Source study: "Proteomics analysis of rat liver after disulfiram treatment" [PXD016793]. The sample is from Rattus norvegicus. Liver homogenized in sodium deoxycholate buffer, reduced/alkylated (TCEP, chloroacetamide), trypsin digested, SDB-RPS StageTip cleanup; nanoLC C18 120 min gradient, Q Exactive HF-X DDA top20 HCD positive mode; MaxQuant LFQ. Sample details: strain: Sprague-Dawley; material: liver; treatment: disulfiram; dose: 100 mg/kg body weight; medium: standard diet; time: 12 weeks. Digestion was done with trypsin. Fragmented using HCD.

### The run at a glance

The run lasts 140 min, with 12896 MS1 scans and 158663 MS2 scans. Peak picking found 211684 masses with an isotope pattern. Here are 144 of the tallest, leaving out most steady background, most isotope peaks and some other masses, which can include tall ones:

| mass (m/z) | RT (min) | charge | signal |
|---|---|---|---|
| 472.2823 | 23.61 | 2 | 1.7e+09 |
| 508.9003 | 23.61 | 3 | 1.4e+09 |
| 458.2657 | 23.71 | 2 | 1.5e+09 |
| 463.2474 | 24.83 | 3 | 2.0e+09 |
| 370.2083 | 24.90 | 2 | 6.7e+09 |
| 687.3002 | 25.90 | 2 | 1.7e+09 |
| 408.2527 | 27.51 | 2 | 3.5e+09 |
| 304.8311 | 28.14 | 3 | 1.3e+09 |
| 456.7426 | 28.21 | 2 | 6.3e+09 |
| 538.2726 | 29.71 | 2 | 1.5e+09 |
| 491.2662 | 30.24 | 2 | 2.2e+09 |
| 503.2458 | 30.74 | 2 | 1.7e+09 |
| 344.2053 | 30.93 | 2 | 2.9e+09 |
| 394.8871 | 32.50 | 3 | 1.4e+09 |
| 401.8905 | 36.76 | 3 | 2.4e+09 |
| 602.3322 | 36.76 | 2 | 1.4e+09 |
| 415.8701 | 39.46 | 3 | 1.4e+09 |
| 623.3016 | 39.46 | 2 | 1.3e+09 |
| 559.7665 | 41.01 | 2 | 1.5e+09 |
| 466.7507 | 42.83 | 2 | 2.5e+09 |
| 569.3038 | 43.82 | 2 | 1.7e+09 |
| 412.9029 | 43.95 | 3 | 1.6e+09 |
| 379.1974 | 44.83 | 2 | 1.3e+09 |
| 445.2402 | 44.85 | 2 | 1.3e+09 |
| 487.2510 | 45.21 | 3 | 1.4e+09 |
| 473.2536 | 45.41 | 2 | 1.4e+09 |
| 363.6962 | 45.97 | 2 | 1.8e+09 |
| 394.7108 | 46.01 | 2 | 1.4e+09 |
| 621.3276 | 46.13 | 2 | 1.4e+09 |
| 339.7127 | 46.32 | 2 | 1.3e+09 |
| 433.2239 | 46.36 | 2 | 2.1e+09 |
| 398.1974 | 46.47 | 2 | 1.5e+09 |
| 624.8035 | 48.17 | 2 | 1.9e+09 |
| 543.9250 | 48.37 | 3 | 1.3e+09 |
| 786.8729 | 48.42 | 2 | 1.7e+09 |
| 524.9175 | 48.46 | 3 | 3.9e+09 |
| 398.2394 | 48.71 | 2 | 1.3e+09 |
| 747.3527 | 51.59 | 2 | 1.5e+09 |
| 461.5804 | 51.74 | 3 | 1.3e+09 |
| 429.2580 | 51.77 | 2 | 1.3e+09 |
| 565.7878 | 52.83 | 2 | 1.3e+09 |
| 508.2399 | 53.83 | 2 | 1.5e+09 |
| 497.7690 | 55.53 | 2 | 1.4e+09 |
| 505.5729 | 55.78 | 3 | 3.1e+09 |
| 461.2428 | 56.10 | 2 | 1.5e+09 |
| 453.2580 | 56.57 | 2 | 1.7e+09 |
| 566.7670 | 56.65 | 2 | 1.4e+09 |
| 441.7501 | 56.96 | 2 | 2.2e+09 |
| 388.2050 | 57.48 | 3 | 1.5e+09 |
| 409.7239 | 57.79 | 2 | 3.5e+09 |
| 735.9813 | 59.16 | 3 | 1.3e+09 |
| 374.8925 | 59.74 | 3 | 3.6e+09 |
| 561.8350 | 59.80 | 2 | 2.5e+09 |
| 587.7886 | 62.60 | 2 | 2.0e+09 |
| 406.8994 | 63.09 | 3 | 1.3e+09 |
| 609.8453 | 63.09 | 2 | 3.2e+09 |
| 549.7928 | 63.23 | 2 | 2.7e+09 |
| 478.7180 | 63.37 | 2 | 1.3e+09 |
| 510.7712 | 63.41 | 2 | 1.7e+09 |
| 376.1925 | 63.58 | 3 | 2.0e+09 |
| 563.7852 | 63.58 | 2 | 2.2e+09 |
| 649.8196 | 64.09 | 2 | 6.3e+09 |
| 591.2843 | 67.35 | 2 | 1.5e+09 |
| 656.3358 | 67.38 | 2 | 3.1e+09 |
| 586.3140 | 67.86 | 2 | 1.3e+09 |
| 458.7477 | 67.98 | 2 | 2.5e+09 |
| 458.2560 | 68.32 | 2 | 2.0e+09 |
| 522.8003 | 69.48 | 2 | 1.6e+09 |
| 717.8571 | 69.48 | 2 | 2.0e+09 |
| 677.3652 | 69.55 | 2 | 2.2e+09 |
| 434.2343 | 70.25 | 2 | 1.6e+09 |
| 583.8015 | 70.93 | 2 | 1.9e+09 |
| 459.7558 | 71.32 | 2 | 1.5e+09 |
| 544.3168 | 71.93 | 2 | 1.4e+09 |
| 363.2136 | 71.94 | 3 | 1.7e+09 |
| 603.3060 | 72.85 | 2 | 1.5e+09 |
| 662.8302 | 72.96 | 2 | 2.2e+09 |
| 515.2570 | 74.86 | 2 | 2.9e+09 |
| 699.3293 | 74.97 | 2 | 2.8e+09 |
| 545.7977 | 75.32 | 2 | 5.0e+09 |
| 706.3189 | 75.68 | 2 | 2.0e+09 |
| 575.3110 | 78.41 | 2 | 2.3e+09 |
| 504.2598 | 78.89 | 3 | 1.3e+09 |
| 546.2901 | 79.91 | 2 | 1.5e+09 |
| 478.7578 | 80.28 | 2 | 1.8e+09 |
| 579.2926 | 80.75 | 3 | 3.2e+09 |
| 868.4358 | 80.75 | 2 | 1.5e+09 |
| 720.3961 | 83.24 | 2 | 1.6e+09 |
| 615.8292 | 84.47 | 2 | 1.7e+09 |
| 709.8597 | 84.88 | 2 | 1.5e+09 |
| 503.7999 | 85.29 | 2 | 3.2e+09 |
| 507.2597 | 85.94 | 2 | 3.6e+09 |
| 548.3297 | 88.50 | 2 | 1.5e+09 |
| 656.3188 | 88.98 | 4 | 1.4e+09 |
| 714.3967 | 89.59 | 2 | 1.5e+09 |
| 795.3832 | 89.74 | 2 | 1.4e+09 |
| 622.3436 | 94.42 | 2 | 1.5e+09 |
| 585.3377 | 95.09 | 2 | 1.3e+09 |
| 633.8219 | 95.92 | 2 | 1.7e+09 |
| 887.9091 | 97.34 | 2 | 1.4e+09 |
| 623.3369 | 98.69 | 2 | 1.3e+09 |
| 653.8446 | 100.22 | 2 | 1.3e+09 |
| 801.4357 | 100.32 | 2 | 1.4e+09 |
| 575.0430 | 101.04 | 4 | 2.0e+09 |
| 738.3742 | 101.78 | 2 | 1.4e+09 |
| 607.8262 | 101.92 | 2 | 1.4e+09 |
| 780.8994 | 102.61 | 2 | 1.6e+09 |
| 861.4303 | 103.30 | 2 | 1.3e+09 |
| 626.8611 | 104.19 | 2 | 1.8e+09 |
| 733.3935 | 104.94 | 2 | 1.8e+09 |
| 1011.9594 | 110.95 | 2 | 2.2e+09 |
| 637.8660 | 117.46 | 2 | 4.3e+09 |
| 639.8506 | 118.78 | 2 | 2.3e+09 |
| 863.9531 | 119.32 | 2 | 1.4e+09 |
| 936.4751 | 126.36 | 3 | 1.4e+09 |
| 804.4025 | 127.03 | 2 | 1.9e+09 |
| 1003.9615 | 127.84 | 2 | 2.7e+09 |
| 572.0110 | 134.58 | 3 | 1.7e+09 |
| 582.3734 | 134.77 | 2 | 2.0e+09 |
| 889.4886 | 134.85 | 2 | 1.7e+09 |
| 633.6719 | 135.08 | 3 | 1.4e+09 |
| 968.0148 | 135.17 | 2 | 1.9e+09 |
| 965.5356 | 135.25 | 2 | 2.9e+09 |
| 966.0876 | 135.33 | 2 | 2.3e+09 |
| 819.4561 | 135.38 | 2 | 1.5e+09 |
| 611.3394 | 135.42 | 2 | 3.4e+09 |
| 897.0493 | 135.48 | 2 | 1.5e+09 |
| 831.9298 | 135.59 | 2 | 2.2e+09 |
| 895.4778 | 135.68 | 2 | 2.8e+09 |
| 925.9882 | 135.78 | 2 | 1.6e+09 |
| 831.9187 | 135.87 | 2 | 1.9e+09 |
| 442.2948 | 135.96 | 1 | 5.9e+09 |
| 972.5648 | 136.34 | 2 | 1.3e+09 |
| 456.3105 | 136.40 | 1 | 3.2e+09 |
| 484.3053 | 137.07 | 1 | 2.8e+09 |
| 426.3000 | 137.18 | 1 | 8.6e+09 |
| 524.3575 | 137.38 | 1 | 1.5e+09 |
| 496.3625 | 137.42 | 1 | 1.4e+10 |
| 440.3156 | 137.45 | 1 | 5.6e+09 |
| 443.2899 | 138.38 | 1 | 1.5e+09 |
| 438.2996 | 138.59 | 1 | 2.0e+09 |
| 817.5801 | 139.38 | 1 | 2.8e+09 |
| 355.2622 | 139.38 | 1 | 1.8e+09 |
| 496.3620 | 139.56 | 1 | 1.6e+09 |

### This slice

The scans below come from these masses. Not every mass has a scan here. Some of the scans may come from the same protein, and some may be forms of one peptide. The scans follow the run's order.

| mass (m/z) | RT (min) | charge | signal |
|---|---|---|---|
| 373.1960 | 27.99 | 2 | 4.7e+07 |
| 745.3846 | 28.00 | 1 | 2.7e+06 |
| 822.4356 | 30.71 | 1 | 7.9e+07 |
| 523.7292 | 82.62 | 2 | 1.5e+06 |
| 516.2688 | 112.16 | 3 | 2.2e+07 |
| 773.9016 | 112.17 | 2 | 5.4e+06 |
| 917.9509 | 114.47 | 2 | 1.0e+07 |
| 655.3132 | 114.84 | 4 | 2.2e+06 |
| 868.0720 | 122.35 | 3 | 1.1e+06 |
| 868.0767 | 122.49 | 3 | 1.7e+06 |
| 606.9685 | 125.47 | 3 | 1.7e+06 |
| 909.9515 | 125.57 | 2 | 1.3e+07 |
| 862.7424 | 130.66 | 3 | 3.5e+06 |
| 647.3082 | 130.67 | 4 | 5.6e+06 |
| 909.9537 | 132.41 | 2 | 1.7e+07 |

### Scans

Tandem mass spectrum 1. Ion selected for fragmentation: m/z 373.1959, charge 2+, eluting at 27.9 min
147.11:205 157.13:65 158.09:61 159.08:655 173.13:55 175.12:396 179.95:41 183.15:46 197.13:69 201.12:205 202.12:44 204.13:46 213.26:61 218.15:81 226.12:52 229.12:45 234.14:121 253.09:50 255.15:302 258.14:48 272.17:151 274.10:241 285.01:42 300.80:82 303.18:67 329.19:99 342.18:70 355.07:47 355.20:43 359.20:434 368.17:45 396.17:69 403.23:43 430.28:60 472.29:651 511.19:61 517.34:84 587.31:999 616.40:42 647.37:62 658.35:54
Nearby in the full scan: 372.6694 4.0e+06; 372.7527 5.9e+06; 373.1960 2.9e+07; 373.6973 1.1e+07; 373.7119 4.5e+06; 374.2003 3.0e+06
Candidate sequences:
* SADISPR (almost certain)
Protein: Kynurenine 3-monooxygenase (Kmo, O88867)
Assigned peaks: 158.09: y1-NH3 | 159.08: b2 | 173.13: int(IS-CO) | 175.12: y1 | 201.12: int(IS) | 229.12: int(DI) | 255.15: y2-NH3 | 272.17: y2 | 274.10: b3 | 342.18: y3-NH3 | 359.20: y3 | 472.29: y4 | 587.31: y5 | 658.35: y6

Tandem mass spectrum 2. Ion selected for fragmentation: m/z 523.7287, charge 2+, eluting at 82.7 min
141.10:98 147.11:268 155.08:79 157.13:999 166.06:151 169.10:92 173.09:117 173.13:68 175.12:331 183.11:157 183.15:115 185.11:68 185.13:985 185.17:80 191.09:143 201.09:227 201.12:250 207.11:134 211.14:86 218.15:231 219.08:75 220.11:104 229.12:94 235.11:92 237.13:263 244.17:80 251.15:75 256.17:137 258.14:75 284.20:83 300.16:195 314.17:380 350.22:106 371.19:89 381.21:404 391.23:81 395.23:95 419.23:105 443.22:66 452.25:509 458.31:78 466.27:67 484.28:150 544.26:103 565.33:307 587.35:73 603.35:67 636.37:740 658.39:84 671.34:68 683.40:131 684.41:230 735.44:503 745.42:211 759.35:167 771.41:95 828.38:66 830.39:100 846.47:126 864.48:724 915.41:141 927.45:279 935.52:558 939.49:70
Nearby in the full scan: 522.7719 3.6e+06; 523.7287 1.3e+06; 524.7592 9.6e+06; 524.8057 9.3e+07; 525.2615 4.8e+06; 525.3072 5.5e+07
Candidate sequences:
* MSFEEFEK (less likely)
Protein: Kynurenine 3-monooxygenase (Kmo, O88867), if the peptide is right
Assigned peaks: 147.11: y1 | 191.09: a2 | 219.08: b2 | 258.14: y2-H2O | 828.38: y6 | 915.41: y7

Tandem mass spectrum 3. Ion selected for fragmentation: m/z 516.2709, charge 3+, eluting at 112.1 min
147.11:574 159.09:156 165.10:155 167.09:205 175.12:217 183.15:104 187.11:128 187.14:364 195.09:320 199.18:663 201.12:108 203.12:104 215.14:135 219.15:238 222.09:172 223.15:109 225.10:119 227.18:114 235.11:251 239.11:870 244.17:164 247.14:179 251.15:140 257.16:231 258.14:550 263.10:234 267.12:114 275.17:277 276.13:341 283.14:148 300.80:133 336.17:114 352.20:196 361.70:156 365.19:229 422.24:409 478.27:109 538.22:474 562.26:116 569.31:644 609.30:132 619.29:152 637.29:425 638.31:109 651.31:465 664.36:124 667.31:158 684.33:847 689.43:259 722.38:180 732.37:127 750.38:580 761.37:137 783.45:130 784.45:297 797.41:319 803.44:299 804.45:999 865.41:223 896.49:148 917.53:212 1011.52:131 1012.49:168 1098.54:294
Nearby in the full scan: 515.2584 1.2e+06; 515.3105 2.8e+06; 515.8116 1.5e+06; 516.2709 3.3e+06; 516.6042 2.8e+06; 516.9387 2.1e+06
Candidate sequences:
* LPTHSDVLDFFQK (almost certain)
Protein: Kynurenine 3-monooxygenase (Kmo, O88867)
Assigned peaks: 147.11: y1 | 183.15: a2 | 257.16: y2-H2O | 258.14: y2-NH3 | 275.17: y2 | 336.17: int(PTH) | 422.24: y3 | 538.22: int(PTHSD) | 569.31: y4 | 609.30: y10-H2O²⁺ | 637.29: int(PTHSDV) | 651.31: b6 | 667.31: y5-NH3 | 684.33: y5 | 722.38: a7 | 732.37: b7-H2O | 750.38: b7 | 797.41: y6 | 896.49: y7 | 1011.52: y8 | 1098.54: y9

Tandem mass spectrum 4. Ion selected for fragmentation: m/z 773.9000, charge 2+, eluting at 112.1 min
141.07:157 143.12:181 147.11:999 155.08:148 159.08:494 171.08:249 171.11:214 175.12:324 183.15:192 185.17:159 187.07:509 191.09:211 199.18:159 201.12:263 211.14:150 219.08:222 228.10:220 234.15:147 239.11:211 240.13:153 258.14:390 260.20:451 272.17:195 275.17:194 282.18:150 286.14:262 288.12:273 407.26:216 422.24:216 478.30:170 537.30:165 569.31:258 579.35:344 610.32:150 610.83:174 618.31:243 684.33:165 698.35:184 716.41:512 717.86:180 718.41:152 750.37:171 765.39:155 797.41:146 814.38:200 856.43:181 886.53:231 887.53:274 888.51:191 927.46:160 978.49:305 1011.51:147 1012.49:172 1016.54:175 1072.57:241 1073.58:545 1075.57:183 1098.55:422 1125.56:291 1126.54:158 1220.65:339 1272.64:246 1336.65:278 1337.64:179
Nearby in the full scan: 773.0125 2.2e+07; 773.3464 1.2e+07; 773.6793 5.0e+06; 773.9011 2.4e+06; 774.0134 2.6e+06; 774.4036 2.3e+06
The same neutral mass as scan 3, in a different charge state and at about the same time. The peaks in common include that scan's y1, y2, y3, y4, y5, y6, y8 and y9.
Candidate sequences:
* LPTHSDVLDFFQK (almost certain)
Protein: Kynurenine 3-monooxygenase (Kmo, O88867)
Assigned peaks: 147.11: y1 | 183.15: a2 | 211.14: b2 | 258.14: y2-NH3 | 275.17: y2 | 422.24: y3 | 569.31: y4 | 618.31: y10²⁺ | 684.33: y5 | 750.37: b7 | 765.39: precursor-NH3²⁺ | 797.41: y6 | 978.49: b9 | 1011.51: y8 | 1098.55: y9 | 1125.56: b10 | 1272.64: b11 | 1336.65: y11

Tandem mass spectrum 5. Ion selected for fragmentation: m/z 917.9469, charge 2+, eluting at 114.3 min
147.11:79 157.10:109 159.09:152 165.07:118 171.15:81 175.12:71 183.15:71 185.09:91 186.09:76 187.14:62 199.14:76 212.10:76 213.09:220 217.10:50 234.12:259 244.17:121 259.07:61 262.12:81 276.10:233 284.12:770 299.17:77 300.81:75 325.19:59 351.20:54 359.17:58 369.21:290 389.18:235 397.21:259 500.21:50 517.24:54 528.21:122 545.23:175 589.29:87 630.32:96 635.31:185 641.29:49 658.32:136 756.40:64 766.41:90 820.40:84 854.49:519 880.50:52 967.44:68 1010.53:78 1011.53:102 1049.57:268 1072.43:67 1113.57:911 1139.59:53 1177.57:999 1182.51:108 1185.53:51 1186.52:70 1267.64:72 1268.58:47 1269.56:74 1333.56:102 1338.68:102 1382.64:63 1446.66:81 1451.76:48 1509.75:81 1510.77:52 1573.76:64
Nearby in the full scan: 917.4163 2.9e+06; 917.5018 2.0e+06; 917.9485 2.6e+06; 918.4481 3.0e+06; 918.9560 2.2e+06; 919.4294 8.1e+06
Candidate sequences:
* NFPDAIPLM(ox)GEQALM(ox)R (highly likely)
Protein: Kynurenine 3-monooxygenase (Kmo, O88867)
Assigned peaks: 175.12: y1 | 234.12: a2 | 262.12: b2 | 284.12: int(PDA) | 359.17: b3 | 397.21: int(PDAI) | 517.24: a5 | 528.21: b5-NH3 | 545.23: b5 | 589.29: y10²⁺ | 630.32: a6 | 641.29: b6-NH3 | 658.32: b6 | 756.40: y7-CH4SO | 820.40: y7 | 967.44: y8 | 1113.57: y10-CH4SO | 1177.57: y10 | 1382.64: b13-H2O | 1573.76: y14

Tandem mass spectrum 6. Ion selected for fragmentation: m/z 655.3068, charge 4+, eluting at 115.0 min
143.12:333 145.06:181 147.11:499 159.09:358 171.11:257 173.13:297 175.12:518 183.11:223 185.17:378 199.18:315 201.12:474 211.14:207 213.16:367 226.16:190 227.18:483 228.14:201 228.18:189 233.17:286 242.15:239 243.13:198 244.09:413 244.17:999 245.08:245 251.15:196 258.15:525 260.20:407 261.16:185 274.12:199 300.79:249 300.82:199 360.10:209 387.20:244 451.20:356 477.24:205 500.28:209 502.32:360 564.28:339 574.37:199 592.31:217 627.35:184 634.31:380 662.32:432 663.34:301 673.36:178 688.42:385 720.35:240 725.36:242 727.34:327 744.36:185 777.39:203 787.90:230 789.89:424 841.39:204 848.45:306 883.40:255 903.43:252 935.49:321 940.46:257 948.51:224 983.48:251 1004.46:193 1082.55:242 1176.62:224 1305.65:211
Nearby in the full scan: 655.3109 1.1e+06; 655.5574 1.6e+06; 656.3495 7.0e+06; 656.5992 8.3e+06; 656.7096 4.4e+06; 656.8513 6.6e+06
Candidate sequences:
* FRIPDDHAISDLSM(ox)YNYIEM(ox)R (highly likely)
Protein: Kynurenine 3-monooxygenase (Kmo, O88867)
Assigned peaks: 175.12: y1 | 387.20: y3-CH4SO | 451.20: y3 | 500.28: y4-CH4SO | 564.28: y4 | 634.31: b11²⁺ | 663.34: y5-CH4SO | 725.36: b13-H2O²⁺ | 727.34: y5 | 744.36: b6 | 777.39: y6-CH4SO | 841.39: y6 | 1004.46: y7

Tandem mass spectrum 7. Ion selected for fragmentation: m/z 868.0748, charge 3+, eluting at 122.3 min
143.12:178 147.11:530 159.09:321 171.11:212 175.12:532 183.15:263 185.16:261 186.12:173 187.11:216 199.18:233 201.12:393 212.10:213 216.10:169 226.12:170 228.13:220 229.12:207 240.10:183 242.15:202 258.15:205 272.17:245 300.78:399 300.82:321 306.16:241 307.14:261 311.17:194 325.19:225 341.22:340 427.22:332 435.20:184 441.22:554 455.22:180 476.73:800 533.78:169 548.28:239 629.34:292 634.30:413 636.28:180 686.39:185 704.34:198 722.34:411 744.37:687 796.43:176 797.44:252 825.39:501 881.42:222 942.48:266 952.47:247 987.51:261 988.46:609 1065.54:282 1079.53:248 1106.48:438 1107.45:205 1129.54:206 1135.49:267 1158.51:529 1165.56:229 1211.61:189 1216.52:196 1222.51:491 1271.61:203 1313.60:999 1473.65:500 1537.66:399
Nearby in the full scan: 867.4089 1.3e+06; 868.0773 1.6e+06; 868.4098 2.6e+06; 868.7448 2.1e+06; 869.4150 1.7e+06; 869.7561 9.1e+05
Compared with scan 6, the neutral mass is about 16.00 Da lighter. Recurring here: that scan's b6, b11²⁺ and y1. Shifted by that mass: that scan's y3 to 435.20, y4 to 548.28, y6 to 825.39, y7 to 988.46.
Candidate sequences:
* FRIPDDHAISDLSM(ox)YNYIEMR (almost certain)
Protein: Kynurenine 3-monooxygenase (Kmo, O88867)
Assigned peaks: 175.12: y1 | 306.16: y2 | 435.20: y3 | 441.22: b7²⁺ | 476.73: b8²⁺ | 548.28: y4 | 629.34: b5 | 634.30: b11²⁺ | 744.37: b6 | 825.39: y6 | 881.42: b7 | 952.47: b8 | 988.46: y7 | 1065.54: b9 | 1135.49: y8 | 1222.51: y9 | 1271.61: y10-CH4SO | 1473.65: y12-CH4SO | 1537.66: y12

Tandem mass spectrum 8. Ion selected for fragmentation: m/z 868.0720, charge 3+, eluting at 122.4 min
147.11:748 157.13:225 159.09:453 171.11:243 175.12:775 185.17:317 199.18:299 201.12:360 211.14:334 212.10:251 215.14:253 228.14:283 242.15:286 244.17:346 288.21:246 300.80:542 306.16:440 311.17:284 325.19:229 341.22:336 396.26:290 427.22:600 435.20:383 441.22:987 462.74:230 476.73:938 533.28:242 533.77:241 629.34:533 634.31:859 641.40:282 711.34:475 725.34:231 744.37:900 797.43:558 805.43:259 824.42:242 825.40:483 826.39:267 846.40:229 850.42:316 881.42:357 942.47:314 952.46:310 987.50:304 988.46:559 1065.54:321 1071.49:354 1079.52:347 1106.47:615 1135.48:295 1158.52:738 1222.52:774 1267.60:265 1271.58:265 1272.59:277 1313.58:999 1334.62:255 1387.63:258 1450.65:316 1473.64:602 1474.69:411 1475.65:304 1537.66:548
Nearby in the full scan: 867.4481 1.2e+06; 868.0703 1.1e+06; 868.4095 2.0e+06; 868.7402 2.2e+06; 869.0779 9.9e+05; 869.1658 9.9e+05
The same precursor as scan 7 and at about the same time. Recurring here: scan 7's y1, y2, y3, y6, y7, y8, y9 and y12.
Candidate sequences:
* FRIPDDHAISDLSM(ox)YNYIEMR (almost certain)
Protein: Kynurenine 3-monooxygenase (Kmo, O88867)
Assigned peaks: 175.12: y1 | 201.12: int(IS) | 211.14: int(IP) | 306.16: y2 | 435.20: y3 | 441.22: b7²⁺ | 476.73: b8²⁺ | 533.28: b9²⁺ | 629.34: b5 | 634.31: b11²⁺ | 711.34: y5 | 744.37: b6 | 825.40: y6 | 881.42: b7 | 952.46: b8 | 988.46: y7 | 1065.54: b9 | 1071.49: y8-CH4SO | 1135.48: y8 | 1158.52: y9-CH4SO | 1222.52: y9 | 1267.60: b11 | 1450.65: y11 | 1537.66: y12

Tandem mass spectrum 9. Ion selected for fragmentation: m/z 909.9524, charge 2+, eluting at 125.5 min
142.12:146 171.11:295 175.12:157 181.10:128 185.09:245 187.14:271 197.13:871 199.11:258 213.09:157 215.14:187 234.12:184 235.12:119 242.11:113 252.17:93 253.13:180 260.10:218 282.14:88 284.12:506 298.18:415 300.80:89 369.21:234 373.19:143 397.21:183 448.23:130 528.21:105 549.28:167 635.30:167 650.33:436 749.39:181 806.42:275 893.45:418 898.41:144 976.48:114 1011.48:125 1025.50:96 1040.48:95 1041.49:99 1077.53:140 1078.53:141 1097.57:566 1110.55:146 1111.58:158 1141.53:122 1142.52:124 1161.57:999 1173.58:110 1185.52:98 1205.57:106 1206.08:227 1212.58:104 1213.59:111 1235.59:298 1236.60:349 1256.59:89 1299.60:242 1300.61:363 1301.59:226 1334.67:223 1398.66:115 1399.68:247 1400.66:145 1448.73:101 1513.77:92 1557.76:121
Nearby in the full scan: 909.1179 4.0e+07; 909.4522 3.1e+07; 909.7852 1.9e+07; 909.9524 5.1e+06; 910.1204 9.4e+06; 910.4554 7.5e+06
Compared with scan 5, this peptide measures about 15.99 Da lighter. Shared peaks include scan 5's y1. Shifted by that mass: that scan's y10 to 1161.57, y14 to 1557.76.
Candidate sequences:
* NFPDAIPLM(ox)GEQALMR (more likely than not)
* NFPDAIPLMGEQALM(ox)R (less likely)
The doubt is over which residue is modified.
Protein: Kynurenine 3-monooxygenase (Kmo, O88867)
Assigned peaks, taking the likeliest candidate: 175.12: y1 | 234.12: a2 | 528.21: b5-NH3 | 1097.57: y10-CH4SO | 1161.57: y10 | 1400.66: b13 | 1513.77: b14 | 1557.76: y14
Probable co-eluting peptide: LTTPTYGDLNHLVSATM(ox)SGVTTC(cam)LR (3+, m/z 908.78): 215.14: b2 | 448.23: y3 | 549.28: y4 | 650.33: y5 | 749.39: y6 | 806.42: y7 | 893.45: y8 | 1040.48: y9 | 1141.53: y10 | 1212.58: y11 | 1213.59: b11 | 1299.60: y12

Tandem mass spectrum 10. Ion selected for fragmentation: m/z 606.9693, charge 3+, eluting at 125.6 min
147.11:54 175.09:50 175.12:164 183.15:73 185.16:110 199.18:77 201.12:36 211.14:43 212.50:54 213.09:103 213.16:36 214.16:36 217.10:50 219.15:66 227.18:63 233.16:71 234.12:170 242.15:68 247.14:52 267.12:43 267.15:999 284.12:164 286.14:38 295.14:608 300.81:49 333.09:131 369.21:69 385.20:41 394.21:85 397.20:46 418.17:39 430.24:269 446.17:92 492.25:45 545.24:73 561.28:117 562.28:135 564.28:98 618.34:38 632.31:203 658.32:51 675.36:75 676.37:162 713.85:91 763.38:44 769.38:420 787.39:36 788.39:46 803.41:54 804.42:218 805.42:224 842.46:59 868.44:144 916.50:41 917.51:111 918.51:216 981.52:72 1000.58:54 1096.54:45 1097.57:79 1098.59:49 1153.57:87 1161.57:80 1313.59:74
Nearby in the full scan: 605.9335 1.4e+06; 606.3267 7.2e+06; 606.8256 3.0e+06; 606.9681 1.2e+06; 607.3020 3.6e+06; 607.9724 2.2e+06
Compared with scan 5, the neutral mass is about 15.99 Da lighter. Shared peaks include that scan's b5, b6 and y1. Shifted by that mass: that scan's y7 to 804.42, y10 to 1161.57.
Candidate sequences:
* NFPDAIPLM(ox)GEQALMR (highly likely)
Protein: Kynurenine 3-monooxygenase (Kmo, O88867)
Assigned peaks: 175.12: y1 | 234.12: a2 | 545.24: b5 | 618.34: y5 | 658.32: b6 | 787.39: y7-NH3 | 804.42: y7 | 805.42: y7 M+1 | 868.44: b8 | 1161.57: y10

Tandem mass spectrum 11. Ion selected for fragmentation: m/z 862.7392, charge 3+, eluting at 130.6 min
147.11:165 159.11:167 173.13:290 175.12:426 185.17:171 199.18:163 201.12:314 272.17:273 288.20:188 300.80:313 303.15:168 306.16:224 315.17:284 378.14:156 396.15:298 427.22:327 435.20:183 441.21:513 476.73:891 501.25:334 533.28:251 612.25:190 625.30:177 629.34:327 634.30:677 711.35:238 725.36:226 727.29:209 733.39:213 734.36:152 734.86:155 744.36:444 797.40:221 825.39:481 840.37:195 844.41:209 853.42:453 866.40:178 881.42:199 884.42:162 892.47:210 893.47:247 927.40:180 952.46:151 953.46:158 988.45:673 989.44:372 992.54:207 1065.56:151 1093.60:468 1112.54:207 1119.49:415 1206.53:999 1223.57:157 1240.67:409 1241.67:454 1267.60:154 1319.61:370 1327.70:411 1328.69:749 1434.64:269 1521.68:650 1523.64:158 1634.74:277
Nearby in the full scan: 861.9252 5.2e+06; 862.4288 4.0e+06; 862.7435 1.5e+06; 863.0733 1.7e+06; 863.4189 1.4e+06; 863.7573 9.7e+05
Compared with scan 8, the neutral mass is about 16.00 Da lighter. Shared peaks include that scan's b11, b11²⁺, y1, y2, y3, y5, y6 and y7. Moved by the same mass: scan 8's y8 to 1119.49, y9 to 1206.53, y11 to 1434.64, y12 to 1521.68.
Candidate sequences:
* FRIPDDHAISDLSMYNYIEMR (almost certain)
Protein: Kynurenine 3-monooxygenase (Kmo, O88867)
Assigned peaks: 173.13: int(IS-CO) | 175.12: y1 | 201.12: int(IS) | 306.16: y2 | 435.20: y3 | 441.21: b7²⁺ | 476.73: b8²⁺ | 533.28: b9²⁺ | 625.30: b11-H2O²⁺ | 629.34: b5 | 634.30: b11²⁺ | 711.35: y5 | 725.36: b13-H2O²⁺ | 734.36: b13²⁺ | 734.86: b13²⁺ M+1 | 744.36: b6 | 825.39: y6 | 881.42: b7 | 952.46: b8 | 953.46: b8 M+1 | 988.45: y7 | 1065.56: b9 | 1119.49: y8 | 1206.53: y9 | 1267.60: b11 | 1319.61: y10 | 1434.64: y11 | 1521.68: y12 | 1634.74: y13

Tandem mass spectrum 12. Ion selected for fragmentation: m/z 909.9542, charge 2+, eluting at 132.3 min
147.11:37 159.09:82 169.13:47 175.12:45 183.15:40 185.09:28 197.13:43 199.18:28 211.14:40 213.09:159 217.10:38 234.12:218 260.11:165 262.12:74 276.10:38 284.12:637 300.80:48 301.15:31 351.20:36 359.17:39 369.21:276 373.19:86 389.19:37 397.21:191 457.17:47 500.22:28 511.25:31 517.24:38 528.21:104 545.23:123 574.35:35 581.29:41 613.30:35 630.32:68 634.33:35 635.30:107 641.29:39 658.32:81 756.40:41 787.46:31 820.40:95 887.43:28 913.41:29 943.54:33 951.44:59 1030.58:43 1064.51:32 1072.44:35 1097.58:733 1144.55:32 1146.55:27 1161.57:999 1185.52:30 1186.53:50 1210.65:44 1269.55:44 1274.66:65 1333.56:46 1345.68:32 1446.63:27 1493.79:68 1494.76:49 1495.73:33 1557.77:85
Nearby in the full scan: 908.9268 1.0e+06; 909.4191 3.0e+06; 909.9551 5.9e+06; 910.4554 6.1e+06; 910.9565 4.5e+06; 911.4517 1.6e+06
Same neutral mass as scan 10, in a different charge state, but 7 min later. A modification may sit on another residue here, which would move the fragments between the two sites. The peaks in common include scan 10's b5, b6, y1 and y10.
Candidate sequences:
* NFPDAIPLMGEQALM(ox)R (highly likely)
Protein: Kynurenine 3-monooxygenase (Kmo, O88867)
Assigned peaks: 175.12: y1 | 234.12: a2 | 262.12: b2 | 284.12: int(PDA) | 359.17: b3 | 397.21: int(PDAI) | 457.17: b4-NH3 | 517.24: a5 | 528.21: b5-NH3 | 545.23: b5 | 581.29: y10²⁺ | 630.32: a6 | 634.33: y5 | 641.29: b6-NH3 | 658.32: b6 | 756.40: y7-CH4SO | 820.40: y7 | 951.44: y8 | 1097.58: y10-CH4SO | 1144.55: y10-NH3 | 1161.57: y10 | 1274.66: y11 | 1493.79: y14-CH4SO | 1557.77: y14
Probable co-eluting peptide: M(ox)QLIMLC(cam)YNPDFEK (2+, m/z 909.41): 147.11: y1 | 276.10: b2 | 389.19: b3 | 635.30: y5 | 1072.44: y8 | 1185.52: y9

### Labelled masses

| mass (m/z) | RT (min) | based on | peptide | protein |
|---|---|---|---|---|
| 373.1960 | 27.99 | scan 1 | SADISPR | Kmo |
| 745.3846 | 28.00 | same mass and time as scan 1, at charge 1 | SADISPR | Kmo |
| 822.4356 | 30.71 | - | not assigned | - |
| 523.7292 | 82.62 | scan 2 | MSFEEFEK (only a guess) | Kmo, if the peptide is right |
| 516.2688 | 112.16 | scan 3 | LPTHSDVLDFFQK | Kmo |
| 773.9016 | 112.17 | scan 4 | LPTHSDVLDFFQK | Kmo |
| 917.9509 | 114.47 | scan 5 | NFPDAIPLM(ox)GEQALM(ox)R | Kmo |
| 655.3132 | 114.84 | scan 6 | FRIPDDHAISDLSM(ox)YNYIEM(ox)R | Kmo |
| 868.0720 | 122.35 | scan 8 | FRIPDDHAISDLSM(ox)YNYIEMR | Kmo |
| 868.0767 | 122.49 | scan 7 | FRIPDDHAISDLSM(ox)YNYIEMR | Kmo |
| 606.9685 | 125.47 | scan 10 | NFPDAIPLM(ox)GEQALMR | Kmo |
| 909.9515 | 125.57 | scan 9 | NFPDAIPLM(ox)GEQALMR (site uncertain) | Kmo |
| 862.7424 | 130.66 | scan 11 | FRIPDDHAISDLSMYNYIEMR | Kmo |
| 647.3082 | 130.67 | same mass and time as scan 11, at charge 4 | FRIPDDHAISDLSMYNYIEMR | Kmo |
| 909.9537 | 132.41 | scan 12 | NFPDAIPLMGEQALM(ox)R | Kmo |

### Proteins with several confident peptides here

- Scans 1, 3, 4, 5, 6, 7, 8, 9, 10, 11 and 12: 4 peptides of Kynurenine 3-monooxygenase (Kmo, O88867). These scans cover residues 247-275, 348-368 and 467-473 of its 478 residues. Scan 2 may belong here too.